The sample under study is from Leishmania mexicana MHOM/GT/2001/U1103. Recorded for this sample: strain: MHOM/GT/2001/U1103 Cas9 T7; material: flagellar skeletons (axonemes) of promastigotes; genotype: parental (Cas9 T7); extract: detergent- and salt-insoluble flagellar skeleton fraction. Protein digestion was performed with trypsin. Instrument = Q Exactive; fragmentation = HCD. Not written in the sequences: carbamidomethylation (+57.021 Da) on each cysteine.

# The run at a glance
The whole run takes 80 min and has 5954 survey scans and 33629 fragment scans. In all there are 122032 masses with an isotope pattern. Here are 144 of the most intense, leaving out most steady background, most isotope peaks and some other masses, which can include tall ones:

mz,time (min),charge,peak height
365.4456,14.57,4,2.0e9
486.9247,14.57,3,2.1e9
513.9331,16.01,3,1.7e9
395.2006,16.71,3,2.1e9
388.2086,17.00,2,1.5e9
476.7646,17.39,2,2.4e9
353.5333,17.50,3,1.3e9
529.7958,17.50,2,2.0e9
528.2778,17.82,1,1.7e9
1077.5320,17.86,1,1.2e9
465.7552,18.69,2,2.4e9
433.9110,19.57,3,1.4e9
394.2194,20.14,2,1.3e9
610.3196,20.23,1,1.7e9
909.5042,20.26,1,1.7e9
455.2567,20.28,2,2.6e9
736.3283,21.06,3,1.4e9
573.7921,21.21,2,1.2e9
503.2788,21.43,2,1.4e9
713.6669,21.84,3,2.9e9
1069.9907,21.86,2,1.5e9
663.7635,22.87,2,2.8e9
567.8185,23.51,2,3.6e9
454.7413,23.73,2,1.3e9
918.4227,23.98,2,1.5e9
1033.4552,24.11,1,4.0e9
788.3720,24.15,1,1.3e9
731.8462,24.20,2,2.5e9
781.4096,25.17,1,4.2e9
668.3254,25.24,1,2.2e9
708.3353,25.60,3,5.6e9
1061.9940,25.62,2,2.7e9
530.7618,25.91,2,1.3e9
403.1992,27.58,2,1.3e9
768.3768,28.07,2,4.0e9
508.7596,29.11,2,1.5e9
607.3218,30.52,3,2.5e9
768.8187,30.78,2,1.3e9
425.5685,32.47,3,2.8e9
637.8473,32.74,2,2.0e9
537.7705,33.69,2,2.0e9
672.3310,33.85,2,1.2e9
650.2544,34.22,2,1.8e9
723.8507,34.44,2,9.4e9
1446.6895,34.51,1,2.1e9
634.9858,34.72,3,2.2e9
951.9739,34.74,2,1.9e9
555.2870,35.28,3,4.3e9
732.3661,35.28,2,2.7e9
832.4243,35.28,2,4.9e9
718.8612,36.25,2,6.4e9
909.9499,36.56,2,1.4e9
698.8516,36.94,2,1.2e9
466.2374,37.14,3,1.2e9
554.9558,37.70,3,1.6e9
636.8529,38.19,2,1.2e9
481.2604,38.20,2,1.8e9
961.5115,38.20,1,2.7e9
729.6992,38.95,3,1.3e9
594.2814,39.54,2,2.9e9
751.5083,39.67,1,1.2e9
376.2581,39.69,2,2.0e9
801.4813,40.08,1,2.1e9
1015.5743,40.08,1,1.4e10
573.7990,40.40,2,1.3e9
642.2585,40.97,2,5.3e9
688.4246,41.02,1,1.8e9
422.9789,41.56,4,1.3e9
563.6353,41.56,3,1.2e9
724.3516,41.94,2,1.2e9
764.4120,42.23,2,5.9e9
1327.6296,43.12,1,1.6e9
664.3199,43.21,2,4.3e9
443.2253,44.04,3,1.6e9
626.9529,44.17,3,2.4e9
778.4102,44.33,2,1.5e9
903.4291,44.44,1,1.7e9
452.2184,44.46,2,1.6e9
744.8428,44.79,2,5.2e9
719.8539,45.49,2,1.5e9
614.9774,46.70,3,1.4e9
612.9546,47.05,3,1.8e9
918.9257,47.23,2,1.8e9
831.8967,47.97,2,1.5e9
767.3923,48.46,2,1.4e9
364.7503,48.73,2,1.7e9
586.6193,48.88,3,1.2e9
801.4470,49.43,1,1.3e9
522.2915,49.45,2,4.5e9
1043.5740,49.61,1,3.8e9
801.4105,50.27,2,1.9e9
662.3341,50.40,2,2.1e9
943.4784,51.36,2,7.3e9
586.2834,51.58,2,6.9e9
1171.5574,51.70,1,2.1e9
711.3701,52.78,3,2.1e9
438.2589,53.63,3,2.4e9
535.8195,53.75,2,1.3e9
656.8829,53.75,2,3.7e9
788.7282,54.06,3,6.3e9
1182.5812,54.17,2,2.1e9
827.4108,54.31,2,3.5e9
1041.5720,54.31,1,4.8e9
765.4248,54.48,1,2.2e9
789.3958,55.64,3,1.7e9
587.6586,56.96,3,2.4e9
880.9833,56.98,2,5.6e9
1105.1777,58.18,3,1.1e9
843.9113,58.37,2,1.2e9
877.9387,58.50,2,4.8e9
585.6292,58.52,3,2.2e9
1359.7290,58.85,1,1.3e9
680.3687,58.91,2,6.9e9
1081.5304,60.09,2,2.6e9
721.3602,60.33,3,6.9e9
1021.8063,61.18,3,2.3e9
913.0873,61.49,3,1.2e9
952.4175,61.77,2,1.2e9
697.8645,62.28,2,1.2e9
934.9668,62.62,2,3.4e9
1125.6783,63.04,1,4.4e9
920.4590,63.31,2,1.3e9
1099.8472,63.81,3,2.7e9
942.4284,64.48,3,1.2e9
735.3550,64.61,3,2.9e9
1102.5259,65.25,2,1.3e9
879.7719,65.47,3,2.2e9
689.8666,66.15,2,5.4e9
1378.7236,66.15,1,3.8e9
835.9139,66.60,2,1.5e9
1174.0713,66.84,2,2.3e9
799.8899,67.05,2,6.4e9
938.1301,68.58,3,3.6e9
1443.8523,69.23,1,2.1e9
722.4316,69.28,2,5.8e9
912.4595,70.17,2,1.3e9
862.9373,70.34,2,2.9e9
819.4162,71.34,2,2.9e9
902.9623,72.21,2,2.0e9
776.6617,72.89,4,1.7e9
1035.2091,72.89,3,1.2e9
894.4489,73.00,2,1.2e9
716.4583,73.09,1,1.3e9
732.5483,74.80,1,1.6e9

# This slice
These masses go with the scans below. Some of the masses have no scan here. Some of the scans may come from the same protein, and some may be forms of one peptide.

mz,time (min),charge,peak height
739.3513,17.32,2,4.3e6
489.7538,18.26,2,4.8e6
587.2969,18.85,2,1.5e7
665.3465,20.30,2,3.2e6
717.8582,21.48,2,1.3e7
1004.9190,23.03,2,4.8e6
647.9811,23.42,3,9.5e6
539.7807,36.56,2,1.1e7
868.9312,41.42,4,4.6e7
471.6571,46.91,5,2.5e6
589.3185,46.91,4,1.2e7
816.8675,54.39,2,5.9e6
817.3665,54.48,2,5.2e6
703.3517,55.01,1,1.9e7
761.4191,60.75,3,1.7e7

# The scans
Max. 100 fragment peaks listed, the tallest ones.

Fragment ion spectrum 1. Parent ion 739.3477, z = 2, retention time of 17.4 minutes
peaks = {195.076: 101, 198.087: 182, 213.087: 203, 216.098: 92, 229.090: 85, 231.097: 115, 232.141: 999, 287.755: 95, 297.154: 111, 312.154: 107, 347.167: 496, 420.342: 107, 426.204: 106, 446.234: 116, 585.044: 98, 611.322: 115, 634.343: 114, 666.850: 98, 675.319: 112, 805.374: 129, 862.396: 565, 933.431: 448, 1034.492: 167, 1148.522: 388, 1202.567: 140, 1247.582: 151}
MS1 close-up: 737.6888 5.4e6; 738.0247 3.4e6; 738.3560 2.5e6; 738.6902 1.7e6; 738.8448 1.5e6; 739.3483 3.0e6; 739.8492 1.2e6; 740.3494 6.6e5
Fragment annotation:
  198.09 int SQ-H2O
  213.09 b2-H2O
  216.10 int SQ
  231.10 b2
  232.14 y2
  312.15 b3-H2O
  347.17 y3
  426.20 b5-H2O
  446.23 y4
  805.37 y8
  862.40 y9
  933.43 y10
  1034.49 y11
  1148.52 y13
  1247.58 y14
Putative peptide: ETVGGTAGGSQSVN(+0.98)GR
Chance of being right: 0.99
Lower-ranked matches: none in contention
From: MYCBP-associated protein (LMXM_23_0570, E9AW72)

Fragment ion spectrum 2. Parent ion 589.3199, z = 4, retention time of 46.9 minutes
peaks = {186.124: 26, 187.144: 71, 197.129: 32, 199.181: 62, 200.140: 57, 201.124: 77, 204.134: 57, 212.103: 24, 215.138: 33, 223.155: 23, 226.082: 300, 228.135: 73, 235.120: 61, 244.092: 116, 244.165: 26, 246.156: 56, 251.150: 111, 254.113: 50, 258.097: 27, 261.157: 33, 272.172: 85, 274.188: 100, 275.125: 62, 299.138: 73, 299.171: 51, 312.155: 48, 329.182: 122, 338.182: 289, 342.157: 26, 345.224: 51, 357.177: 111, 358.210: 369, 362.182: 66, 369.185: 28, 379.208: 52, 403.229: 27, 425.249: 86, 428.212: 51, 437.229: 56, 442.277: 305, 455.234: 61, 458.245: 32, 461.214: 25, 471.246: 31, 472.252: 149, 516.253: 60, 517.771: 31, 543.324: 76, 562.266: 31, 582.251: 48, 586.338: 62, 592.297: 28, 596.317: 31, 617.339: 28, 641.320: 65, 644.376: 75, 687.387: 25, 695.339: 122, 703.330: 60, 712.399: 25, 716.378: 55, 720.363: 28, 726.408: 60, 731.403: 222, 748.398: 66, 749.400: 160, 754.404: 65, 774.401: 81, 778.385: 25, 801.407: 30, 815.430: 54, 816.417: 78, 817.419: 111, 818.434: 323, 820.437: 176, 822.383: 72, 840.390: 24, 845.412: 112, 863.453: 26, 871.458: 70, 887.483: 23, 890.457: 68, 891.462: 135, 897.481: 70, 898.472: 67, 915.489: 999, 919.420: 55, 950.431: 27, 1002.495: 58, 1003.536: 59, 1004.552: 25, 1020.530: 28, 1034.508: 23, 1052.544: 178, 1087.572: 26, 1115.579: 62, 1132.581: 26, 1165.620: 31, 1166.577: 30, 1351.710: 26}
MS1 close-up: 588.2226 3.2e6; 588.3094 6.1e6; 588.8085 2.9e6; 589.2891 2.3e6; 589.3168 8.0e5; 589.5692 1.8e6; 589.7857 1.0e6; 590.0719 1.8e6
Fragment annotation:
  274.19 y2
  299.17 b3
  342.16 int HGF
  345.22 y3
  379.21 int QLH
  425.25 y4-NH3
  437.23 int WLH
  442.28 y4
  458.25 y9 2+
  517.77 y10-H2O 2+
  543.32 y5
  644.38 y6
  731.40 y7
  801.41 y8-NH3
  818.43 y8
  890.46 b8
  897.48 y9-H2O
  915.49 y9
  1003.54 b9
  1052.54 y10
  1165.62 y11
  1351.71 y12
Putative peptide: AVQLHHGFIWLHPSSTTPAVR
Chance of being right: 0.99
Lower-ranked matches: none in contention
From: Flagellar Member 1 (LMXM_36_2790, E9AT56)

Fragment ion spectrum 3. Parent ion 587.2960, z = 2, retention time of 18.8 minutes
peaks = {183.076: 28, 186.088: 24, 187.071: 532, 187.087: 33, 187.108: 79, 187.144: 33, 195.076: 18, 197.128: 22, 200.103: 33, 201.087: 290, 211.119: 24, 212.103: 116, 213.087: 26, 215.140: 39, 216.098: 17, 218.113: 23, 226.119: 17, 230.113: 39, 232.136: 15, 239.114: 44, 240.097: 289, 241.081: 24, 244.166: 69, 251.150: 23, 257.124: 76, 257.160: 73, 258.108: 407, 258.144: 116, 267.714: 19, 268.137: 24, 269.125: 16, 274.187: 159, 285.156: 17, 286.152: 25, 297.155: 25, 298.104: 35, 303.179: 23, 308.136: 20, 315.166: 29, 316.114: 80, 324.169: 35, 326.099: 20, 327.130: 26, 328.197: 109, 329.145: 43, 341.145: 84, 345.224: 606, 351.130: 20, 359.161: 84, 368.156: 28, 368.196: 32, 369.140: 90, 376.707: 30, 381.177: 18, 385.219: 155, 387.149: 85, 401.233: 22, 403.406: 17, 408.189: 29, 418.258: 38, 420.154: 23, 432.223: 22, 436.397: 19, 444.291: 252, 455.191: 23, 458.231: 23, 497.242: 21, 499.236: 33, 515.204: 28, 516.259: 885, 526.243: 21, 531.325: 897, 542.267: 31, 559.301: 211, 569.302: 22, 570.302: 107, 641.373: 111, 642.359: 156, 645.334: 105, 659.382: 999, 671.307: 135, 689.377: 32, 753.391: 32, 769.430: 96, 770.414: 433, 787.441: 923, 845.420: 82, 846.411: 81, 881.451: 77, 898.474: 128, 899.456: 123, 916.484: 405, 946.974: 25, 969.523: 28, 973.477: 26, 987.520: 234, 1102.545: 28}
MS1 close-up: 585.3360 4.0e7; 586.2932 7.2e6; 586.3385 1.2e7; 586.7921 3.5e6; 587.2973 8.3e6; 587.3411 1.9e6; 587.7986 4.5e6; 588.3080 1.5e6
Fragment annotation:
  183.08 int AE-H2O
  187.07 b2
  187.11 int SV
  201.09 int AE
  216.10 int QS
  230.11 a3
  240.10 b3-H2O
  257.12 int QQ
  257.16 y2-NH3
  258.11 b3
  258.14 int SVA
  274.19 y2
  297.16 int QSV-H2O
  298.10 int DAE-H2O
  315.17 int QSV
  316.11 int DAE
  328.20 y3-NH3
  329.15 int AEQ
  345.22 y3
  369.14 b4-H2O
  385.22 y7-H2O 2+
  387.15 b4
  444.29 y4
  515.20 b5
  531.33 y5
  641.37 y6-H2O
  642.36 y6-NH3
  659.38 y6
  769.43 y7-H2O
  770.41 y7-NH3
  787.44 y7
  898.47 y8-H2O
  899.46 y8-NH3
  916.48 y8
  987.52 y9
  1102.55 y10
Putative peptide: ADAEQQSVAVR
Chance of being right: 0.99
Lower-ranked matches: none in contention
From: Flagellar Member 1 (LMXM_36_2790, E9AT56)

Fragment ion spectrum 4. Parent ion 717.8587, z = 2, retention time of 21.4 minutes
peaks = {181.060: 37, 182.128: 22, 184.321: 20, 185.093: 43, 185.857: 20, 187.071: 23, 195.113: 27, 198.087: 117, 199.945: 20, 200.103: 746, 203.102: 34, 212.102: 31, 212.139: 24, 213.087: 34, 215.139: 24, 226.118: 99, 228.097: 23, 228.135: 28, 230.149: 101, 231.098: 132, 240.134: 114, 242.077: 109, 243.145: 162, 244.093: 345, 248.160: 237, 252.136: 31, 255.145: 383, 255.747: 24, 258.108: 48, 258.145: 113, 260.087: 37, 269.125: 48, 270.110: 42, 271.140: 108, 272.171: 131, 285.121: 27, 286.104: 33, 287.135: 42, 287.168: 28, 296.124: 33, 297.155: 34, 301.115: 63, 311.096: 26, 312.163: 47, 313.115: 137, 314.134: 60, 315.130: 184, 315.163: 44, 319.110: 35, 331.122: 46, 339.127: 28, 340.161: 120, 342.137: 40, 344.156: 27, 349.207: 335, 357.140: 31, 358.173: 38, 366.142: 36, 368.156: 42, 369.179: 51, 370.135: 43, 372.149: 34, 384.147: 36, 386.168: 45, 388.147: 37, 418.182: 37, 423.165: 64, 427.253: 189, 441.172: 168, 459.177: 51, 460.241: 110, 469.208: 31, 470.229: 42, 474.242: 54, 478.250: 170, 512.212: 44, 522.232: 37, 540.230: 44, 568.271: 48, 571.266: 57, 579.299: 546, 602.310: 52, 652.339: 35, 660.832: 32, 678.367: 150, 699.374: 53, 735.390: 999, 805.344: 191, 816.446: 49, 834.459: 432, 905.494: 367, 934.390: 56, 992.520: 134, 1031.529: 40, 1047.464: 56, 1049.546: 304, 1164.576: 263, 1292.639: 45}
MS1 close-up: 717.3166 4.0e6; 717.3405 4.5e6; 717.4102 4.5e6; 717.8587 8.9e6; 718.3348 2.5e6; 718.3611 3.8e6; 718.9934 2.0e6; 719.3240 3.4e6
Fragment annotation:
  185.09 int TT-H2O
  187.07 int AD
  200.10 b3
  203.10 int TT
  213.09 int TE-H2O
  228.14 int AVG
  230.15 y2-H2O
  231.10 int TE
  240.13 int SAV-H2O
  242.08 int DGS-H2O
  243.15 a4
  244.09 int GAD
  248.16 y2
  258.15 int SAV
  260.09 int DGS
  271.14 b4
  301.12 int GADG
  315.13 int AGAD
  331.12 int ADGS
  349.21 y3
  358.17 a5
  368.16 b5-H2O
  386.17 b5
  460.24 y4-H2O
  478.25 y4
  512.21 b7-H2O
  579.30 y5
  678.37 y6
  735.39 y7
  816.45 y8-H2O
  834.46 y8
  905.49 y9
  992.52 y10
  1031.53 y11-H2O
  1049.55 y11
  1164.58 y12
  1292.64 y14
Putative peptide: AAGADGSAVGVTETTK
Chance of being right: 0.99
Lower-ranked matches: none in contention
From: MYCBP-associated protein (LMXM_23_0570, E9AW72)

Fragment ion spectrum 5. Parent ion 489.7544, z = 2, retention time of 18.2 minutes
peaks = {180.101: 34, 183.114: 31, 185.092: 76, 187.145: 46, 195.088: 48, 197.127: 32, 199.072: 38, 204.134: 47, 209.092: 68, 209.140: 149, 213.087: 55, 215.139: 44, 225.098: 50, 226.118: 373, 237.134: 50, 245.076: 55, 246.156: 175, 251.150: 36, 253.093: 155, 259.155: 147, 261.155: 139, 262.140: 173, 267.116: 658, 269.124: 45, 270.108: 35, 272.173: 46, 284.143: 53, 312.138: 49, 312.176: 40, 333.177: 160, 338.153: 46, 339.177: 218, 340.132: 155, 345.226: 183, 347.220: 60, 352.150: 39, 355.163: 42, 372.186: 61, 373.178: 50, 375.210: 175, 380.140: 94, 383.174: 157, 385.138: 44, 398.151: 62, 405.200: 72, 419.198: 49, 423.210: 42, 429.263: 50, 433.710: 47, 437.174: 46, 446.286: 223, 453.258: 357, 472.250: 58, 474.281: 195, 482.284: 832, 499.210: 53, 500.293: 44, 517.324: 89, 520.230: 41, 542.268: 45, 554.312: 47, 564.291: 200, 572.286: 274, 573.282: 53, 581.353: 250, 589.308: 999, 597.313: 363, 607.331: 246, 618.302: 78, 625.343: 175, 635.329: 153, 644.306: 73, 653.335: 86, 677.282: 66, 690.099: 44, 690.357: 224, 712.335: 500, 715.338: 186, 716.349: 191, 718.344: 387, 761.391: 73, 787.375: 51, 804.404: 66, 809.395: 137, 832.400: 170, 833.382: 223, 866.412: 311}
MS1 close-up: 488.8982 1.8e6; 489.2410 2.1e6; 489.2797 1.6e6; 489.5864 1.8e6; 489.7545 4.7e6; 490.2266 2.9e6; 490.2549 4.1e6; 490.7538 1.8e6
Fragment annotation:
  261.16 y2
  347.22 a3
  372.19 y3-H2O
  373.18 y3-NH3
  375.21 b3
  446.29 a4
  474.28 b4
  572.29 b5-NH3
  589.31 b5
  690.36 a6
  718.34 b6
  804.40 y7-H2O
  832.40 b7
Putative peptide: RFAVDENK
Chance of being right: 0.90
Lower-ranked matches: none in contention
From: Flagellar Member 1 (LMXM_36_2790, E9AT56)
Apparently also in the isolation window: LGPDDHVAR (2+), giving y2 246.16, y3 345.23, y4 482.28, y5 597.31, y6 712.34, y8 866.41

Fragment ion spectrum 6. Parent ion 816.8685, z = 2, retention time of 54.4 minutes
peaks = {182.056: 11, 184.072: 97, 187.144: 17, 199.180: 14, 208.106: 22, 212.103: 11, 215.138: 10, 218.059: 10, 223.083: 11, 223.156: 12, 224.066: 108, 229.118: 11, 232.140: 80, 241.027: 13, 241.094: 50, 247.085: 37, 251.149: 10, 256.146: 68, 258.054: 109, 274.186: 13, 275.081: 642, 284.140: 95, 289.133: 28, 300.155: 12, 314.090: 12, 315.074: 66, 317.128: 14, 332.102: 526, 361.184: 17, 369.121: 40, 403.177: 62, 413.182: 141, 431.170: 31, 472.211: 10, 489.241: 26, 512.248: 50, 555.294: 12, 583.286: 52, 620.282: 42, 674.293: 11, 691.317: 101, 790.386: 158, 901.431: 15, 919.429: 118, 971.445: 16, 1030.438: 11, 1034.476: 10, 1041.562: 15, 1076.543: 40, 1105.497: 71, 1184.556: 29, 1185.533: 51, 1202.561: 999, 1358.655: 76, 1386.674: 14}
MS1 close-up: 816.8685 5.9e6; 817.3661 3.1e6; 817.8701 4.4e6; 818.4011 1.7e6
Fragment annotation:
  218.06 int CG
  229.12 int EV
  232.14 y2
  247.09 a2
  256.15 int PW-CO
  258.05 b2-NH3
  275.08 b2
  284.14 int PW
  300.16 int EVA
  314.09 b3-H2O
  315.07 b3-NH3
  317.13 int CGV
  332.10 b3
  361.18 y3
  403.18 a4
  413.18 int PWE
  431.17 b4
  472.21 y4-NH3
  489.24 y4
  512.25 int VPWE
  583.29 int PWEVA
  620.28 y5
  674.29 y6-NH3
  691.32 y6
  790.39 y7
  919.43 y8
  1184.56 y10-H2O
  1185.53 y10-NH3
  1202.56 y10
  1358.66 y12
Putative peptide: NCGVPWEVAMQEGR
Chance of being right: 0.99
Lower-ranked matches: none in contention
From: Flagellar Member 1 (LMXM_36_2790, E9AT56)

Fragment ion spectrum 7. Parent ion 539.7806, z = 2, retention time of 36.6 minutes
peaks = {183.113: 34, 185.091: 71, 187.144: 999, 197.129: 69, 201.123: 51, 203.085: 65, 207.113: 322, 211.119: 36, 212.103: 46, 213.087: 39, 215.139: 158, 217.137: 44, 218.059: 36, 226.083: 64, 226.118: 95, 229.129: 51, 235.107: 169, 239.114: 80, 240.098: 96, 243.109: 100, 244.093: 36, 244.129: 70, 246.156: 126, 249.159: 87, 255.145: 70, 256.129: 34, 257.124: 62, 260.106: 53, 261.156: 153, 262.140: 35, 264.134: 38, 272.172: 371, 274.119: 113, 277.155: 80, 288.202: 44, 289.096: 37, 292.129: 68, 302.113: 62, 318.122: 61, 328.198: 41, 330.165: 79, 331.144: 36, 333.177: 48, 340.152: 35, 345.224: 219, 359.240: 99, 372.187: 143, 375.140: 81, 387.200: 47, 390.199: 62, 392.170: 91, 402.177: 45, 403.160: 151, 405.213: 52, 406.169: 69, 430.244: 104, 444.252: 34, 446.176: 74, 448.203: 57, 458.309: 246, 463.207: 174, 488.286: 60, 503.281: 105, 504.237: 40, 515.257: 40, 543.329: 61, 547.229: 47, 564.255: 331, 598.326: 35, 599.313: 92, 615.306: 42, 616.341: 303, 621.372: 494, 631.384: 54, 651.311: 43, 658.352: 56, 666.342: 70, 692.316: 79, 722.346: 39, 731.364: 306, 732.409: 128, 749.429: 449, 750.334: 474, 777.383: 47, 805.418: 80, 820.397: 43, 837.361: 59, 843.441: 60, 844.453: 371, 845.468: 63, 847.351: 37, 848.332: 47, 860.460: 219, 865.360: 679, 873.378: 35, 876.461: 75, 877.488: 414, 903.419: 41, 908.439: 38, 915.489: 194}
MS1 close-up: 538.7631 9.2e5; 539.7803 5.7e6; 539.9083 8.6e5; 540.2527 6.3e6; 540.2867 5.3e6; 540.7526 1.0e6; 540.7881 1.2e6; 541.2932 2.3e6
Fragment annotation:
  207.11 a2
  235.11 b2
  288.20 y2
  359.24 y3
  488.29 y4
  598.33 y5-H2O
  599.31 y5-NH3
  616.34 y5
  731.36 y6
  844.45 y7
  915.49 y8
Putative peptide: YALDQEALR
Chance of being right: 0.99
Lower-ranked matches: none in contention
From: Flagellar Member 1 (LMXM_36_2790, E9AT56)
Apparently also in the isolation window: TIDWTAGCR (2+), giving b2 215.14, b3 330.17, y3 392.17, y4 463.21, y5 564.26, y6 750.33, y7 865.36

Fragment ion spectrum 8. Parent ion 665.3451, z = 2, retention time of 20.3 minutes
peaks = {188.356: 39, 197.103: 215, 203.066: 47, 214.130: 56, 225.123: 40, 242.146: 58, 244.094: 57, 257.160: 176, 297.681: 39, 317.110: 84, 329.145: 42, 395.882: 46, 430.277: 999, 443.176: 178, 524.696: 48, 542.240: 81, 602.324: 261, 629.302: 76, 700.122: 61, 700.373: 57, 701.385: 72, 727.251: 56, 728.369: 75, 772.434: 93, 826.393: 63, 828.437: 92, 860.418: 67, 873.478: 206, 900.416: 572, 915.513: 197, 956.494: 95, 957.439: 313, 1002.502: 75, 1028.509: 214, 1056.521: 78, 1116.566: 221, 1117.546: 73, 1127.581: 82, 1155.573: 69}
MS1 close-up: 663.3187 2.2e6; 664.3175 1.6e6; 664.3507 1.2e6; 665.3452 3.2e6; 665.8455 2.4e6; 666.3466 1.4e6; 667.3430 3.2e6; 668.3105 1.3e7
Fragment annotation:
  197.10 b2-NH3
  214.13 b2
  244.09 int GGE
  257.16 y2-NH3
  329.15 int VGDG
  430.28 y4
  602.32 y6
  629.30 b7
  700.37 a8
  728.37 b8
  772.43 y8
  873.48 y9
  900.42 b10
  957.44 b11
  1116.57 y12
  1127.58 a13
  1155.57 b13
Putative peptide: GRGGETAVGDGVVR
Chance of being right: 0.99
Lower-ranked matches: none in contention
From: MYCBP-associated protein (LMXM_23_0570, E9AW72)

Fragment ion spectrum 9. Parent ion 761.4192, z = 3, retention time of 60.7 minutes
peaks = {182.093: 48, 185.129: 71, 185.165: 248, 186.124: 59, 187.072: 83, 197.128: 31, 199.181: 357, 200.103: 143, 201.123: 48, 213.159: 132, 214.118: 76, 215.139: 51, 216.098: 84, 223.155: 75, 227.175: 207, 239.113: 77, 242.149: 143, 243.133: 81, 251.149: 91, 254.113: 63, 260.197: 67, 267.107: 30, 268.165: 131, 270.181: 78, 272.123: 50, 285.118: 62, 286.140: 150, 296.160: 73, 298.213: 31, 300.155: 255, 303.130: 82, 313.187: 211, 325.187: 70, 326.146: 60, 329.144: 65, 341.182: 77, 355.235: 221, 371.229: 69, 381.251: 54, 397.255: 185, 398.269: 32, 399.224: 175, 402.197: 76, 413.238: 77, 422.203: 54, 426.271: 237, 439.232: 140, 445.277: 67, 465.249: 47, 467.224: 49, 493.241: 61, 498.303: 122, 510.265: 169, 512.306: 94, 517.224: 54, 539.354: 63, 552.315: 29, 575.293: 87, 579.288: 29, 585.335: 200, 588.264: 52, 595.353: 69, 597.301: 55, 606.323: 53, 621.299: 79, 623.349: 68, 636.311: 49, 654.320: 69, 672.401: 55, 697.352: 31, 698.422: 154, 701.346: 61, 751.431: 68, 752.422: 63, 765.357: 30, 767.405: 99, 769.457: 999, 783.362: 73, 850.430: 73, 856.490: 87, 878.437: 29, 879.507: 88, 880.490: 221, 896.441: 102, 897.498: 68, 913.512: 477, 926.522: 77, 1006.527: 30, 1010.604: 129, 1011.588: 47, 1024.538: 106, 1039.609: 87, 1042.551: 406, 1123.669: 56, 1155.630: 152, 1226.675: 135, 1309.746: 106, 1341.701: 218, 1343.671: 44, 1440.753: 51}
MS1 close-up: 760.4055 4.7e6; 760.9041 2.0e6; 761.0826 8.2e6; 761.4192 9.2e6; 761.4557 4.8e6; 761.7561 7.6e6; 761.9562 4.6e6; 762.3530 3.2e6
Fragment annotation:
  185.13 int AI
  186.12 int NV-CO
  187.07 int DA
  199.18 a2
  200.10 int QA
  201.12 int IS
  214.12 int NV
  215.14 int IE-CO
  216.10 int TN
  223.16 int HI-CO
  227.18 b2
  239.11 int TH
  242.15 int LQ
  243.13 int IE
  251.15 int HI
  260.20 y2
  285.12 int STN-H2O
  286.14 int VDA
  300.16 int DAI
  303.13 int STN
  313.19 int LQA
  326.15 int STH
  329.14 int NVD
  355.24 b3
  397.26 y3
  399.22 int VDAI
  402.20 int STNV
  426.27 b4
  439.23 int LSTH
  498.30 y4
  539.35 b5
  585.34 y5
  698.42 y6
  769.46 y7
  856.49 y8
  913.51 y9
  1024.54 y10-H2O
  1042.55 y10
  1155.63 y11
  1226.68 y12
  1341.70 y13
Putative peptide: LLQAISTNVDAIEGSALSTHIK picked at isotope +1
Chance of being right: 0.95
Lower-ranked matches: none in contention
From: MYCBP-associated protein (LMXM_23_0570, E9AW72)

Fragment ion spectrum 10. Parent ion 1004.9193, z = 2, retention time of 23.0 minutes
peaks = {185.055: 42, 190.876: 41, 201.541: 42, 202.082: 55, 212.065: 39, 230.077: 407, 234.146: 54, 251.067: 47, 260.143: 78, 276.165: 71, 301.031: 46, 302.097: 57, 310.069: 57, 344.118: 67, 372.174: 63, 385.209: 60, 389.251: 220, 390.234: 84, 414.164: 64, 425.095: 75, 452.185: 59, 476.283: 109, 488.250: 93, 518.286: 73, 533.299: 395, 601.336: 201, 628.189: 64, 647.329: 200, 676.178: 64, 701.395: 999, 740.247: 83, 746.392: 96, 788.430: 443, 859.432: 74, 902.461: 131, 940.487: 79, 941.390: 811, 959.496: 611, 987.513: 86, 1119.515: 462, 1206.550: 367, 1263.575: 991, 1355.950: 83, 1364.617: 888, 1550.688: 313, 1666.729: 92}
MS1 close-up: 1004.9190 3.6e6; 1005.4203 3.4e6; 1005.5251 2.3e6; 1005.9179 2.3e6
Fragment annotation:
  202.08 a2
  212.07 b2-H2O
  230.08 b2
  276.17 y2
  302.10 int DGE
  344.12 b3
  389.25 y3
  476.28 y4
  533.30 y5
  628.19 b6-NH3
  701.40 y7
  788.43 y8
  902.46 y9
  959.50 y10
  1119.52 y11
  1206.55 y12
  1263.58 y13
  1364.62 y14
  1550.69 y16
Putative peptide: NDNDGETGSCGNSPAGSLTR
Chance of being right: 0.99
Lower-ranked matches: none in contention
From: Flagellar Member 1 (LMXM_36_2790, E9AT56)

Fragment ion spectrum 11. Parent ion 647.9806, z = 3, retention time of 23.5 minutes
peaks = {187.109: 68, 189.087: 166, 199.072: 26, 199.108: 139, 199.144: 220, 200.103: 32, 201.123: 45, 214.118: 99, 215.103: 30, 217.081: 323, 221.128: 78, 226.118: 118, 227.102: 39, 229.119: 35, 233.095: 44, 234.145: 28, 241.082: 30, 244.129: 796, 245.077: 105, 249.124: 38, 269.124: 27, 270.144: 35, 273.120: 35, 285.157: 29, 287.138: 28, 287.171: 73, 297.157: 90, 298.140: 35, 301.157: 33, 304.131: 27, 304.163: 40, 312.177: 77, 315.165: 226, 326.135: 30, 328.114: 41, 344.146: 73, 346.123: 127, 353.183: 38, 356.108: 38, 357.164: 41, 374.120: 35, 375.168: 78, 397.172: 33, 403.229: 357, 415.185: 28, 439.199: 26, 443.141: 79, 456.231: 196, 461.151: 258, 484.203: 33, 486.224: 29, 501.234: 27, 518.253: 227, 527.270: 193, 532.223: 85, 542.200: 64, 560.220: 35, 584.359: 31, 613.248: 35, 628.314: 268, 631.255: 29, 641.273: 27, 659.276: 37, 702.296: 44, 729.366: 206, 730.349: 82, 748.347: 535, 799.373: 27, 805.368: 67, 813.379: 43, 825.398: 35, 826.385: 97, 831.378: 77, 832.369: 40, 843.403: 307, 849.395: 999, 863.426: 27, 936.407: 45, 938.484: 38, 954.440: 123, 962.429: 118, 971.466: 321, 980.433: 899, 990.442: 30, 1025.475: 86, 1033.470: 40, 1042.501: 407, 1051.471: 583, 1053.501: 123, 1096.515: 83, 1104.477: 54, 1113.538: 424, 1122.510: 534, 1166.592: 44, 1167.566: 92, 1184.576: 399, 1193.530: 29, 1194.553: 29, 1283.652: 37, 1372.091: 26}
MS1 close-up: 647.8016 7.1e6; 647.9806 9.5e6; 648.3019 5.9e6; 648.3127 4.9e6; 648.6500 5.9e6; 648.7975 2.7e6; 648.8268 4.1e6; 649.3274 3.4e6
Fragment annotation:
  199.14 b2
  214.12 int AAA
  312.18 y2
  326.14 int EDV-H2O
  328.11 int SEE-H2O
  344.15 int EDV
  346.12 int SEE
  356.11 int EED-H2O
  374.12 int EED
  439.20 y4-NH3
  456.23 y4
  461.15 int SEED
  527.27 y5
  628.31 y6
  641.27 b6-H2O
  729.37 y7
  825.40 y8-H2O
  826.39 y8-NH3
  843.40 y8
  954.44 y9-NH3
  971.47 b10
  1025.48 y10-NH3
  1042.50 y10
  1096.52 y11-NH3
  1113.54 y11
  1184.58 y12
  1283.65 y13
Putative peptide: VVSEEDVAAAQNTTAGSHR
Chance of being right: 0.99
Lower-ranked matches: none in contention
From: MYCBP-associated protein (LMXM_23_0570, E9AW72)

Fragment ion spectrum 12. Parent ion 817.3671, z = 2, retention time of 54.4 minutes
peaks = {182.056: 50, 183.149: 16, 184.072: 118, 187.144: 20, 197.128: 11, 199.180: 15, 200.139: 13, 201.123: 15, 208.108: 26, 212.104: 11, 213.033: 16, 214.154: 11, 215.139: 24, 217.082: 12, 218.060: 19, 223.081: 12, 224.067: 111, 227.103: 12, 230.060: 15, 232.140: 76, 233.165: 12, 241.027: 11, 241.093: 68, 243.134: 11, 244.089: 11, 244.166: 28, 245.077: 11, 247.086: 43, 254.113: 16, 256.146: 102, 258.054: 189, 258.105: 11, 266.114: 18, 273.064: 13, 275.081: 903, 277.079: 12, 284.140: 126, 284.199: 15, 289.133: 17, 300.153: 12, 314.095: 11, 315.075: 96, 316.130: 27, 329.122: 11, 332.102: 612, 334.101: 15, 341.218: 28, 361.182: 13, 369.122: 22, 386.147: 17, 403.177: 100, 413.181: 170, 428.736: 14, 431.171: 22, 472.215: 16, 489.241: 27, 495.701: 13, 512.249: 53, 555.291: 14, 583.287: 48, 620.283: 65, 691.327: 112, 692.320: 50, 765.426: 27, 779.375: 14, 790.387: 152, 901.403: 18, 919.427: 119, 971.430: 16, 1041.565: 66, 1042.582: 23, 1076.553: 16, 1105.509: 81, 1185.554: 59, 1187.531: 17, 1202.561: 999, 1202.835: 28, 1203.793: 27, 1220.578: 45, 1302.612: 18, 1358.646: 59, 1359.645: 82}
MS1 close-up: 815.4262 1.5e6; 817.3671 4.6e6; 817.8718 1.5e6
Fragment annotation:
  197.13 int VP
  218.06 int CG
  232.14 y2
  247.09 a2
  256.15 int PW-CO
  258.05 b2-NH3
  275.08 b2
  284.14 int PW
  300.15 int EVA
  314.10 b3-H2O
  315.08 b3-NH3
  316.13 int WE
  332.10 b3
  361.18 y3
  403.18 a4
  413.18 int PWE
  431.17 b4
  472.22 y4-NH3
  489.24 y4
  512.25 int VPWE
  583.29 int PWEVA
  620.28 y5
  790.39 y7
  919.43 y8
  1105.51 y9
  1202.56 y10
  1358.65 y12
  1359.65 y12 isotope
Putative peptide: NCGVPWEVAMQEGR picked at isotope +1
Chance of being right: 0.99
Lower-ranked matches: none in contention
From: Flagellar Member 1 (LMXM_36_2790, E9AT56)

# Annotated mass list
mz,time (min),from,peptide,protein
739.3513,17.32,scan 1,ETVGGTAGGSQSVN(+0.98)GR,MYCBP-associated protein (E9AW72)
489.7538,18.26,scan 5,RFAVDENK,Flagellar Member 1 (E9AT56)
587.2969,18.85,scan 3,ADAEQQSVAVR,Flagellar Member 1 (E9AT56)
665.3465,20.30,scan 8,GRGGETAVGDGVVR,MYCBP-associated protein (E9AW72)
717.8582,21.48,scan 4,AAGADGSAVGVTETTK,MYCBP-associated protein (E9AW72)
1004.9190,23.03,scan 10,NDNDGETGSCGNSPAGSLTR,Flagellar Member 1 (E9AT56)
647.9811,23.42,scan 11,VVSEEDVAAAQNTTAGSHR,MYCBP-associated protein (E9AW72)
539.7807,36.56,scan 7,YALDQEALR,Flagellar Member 1 (E9AT56)
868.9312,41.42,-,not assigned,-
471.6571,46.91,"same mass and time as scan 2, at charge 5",AVQLHHGFIWLHPSSTTPAVR,Flagellar Member 1 (E9AT56)
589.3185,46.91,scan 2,AVQLHHGFIWLHPSSTTPAVR,Flagellar Member 1 (E9AT56)
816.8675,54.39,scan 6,NCGVPWEVAMQEGR,Flagellar Member 1 (E9AT56)
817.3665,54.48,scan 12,NCGVPWEVAMQEGR picked at isotope +1,Flagellar Member 1 (E9AT56)
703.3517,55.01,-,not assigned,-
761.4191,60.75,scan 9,LLQAISTNVDAIEGSALSTHIK picked at isotope +1,MYCBP-associated protein (E9AW72)

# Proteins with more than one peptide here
- Scans 1, 4, 8, 9 and 11: 5 peptides of MYCBP-associated protein (LMXM_23_0570, E9AW72). These scans cover residues 172-190, 657-678, 916-931 and 939-968 of its 1083 residues.
- Scans 2, 3, 5, 6, 7, 10 and 12: 6 peptides of Flagellar Member 1 (LMXM_36_2790, E9AT56). These scans cover residues 420-436, 449-462, 589-599, 895-914 and 1029-1049 of its 2687 residues.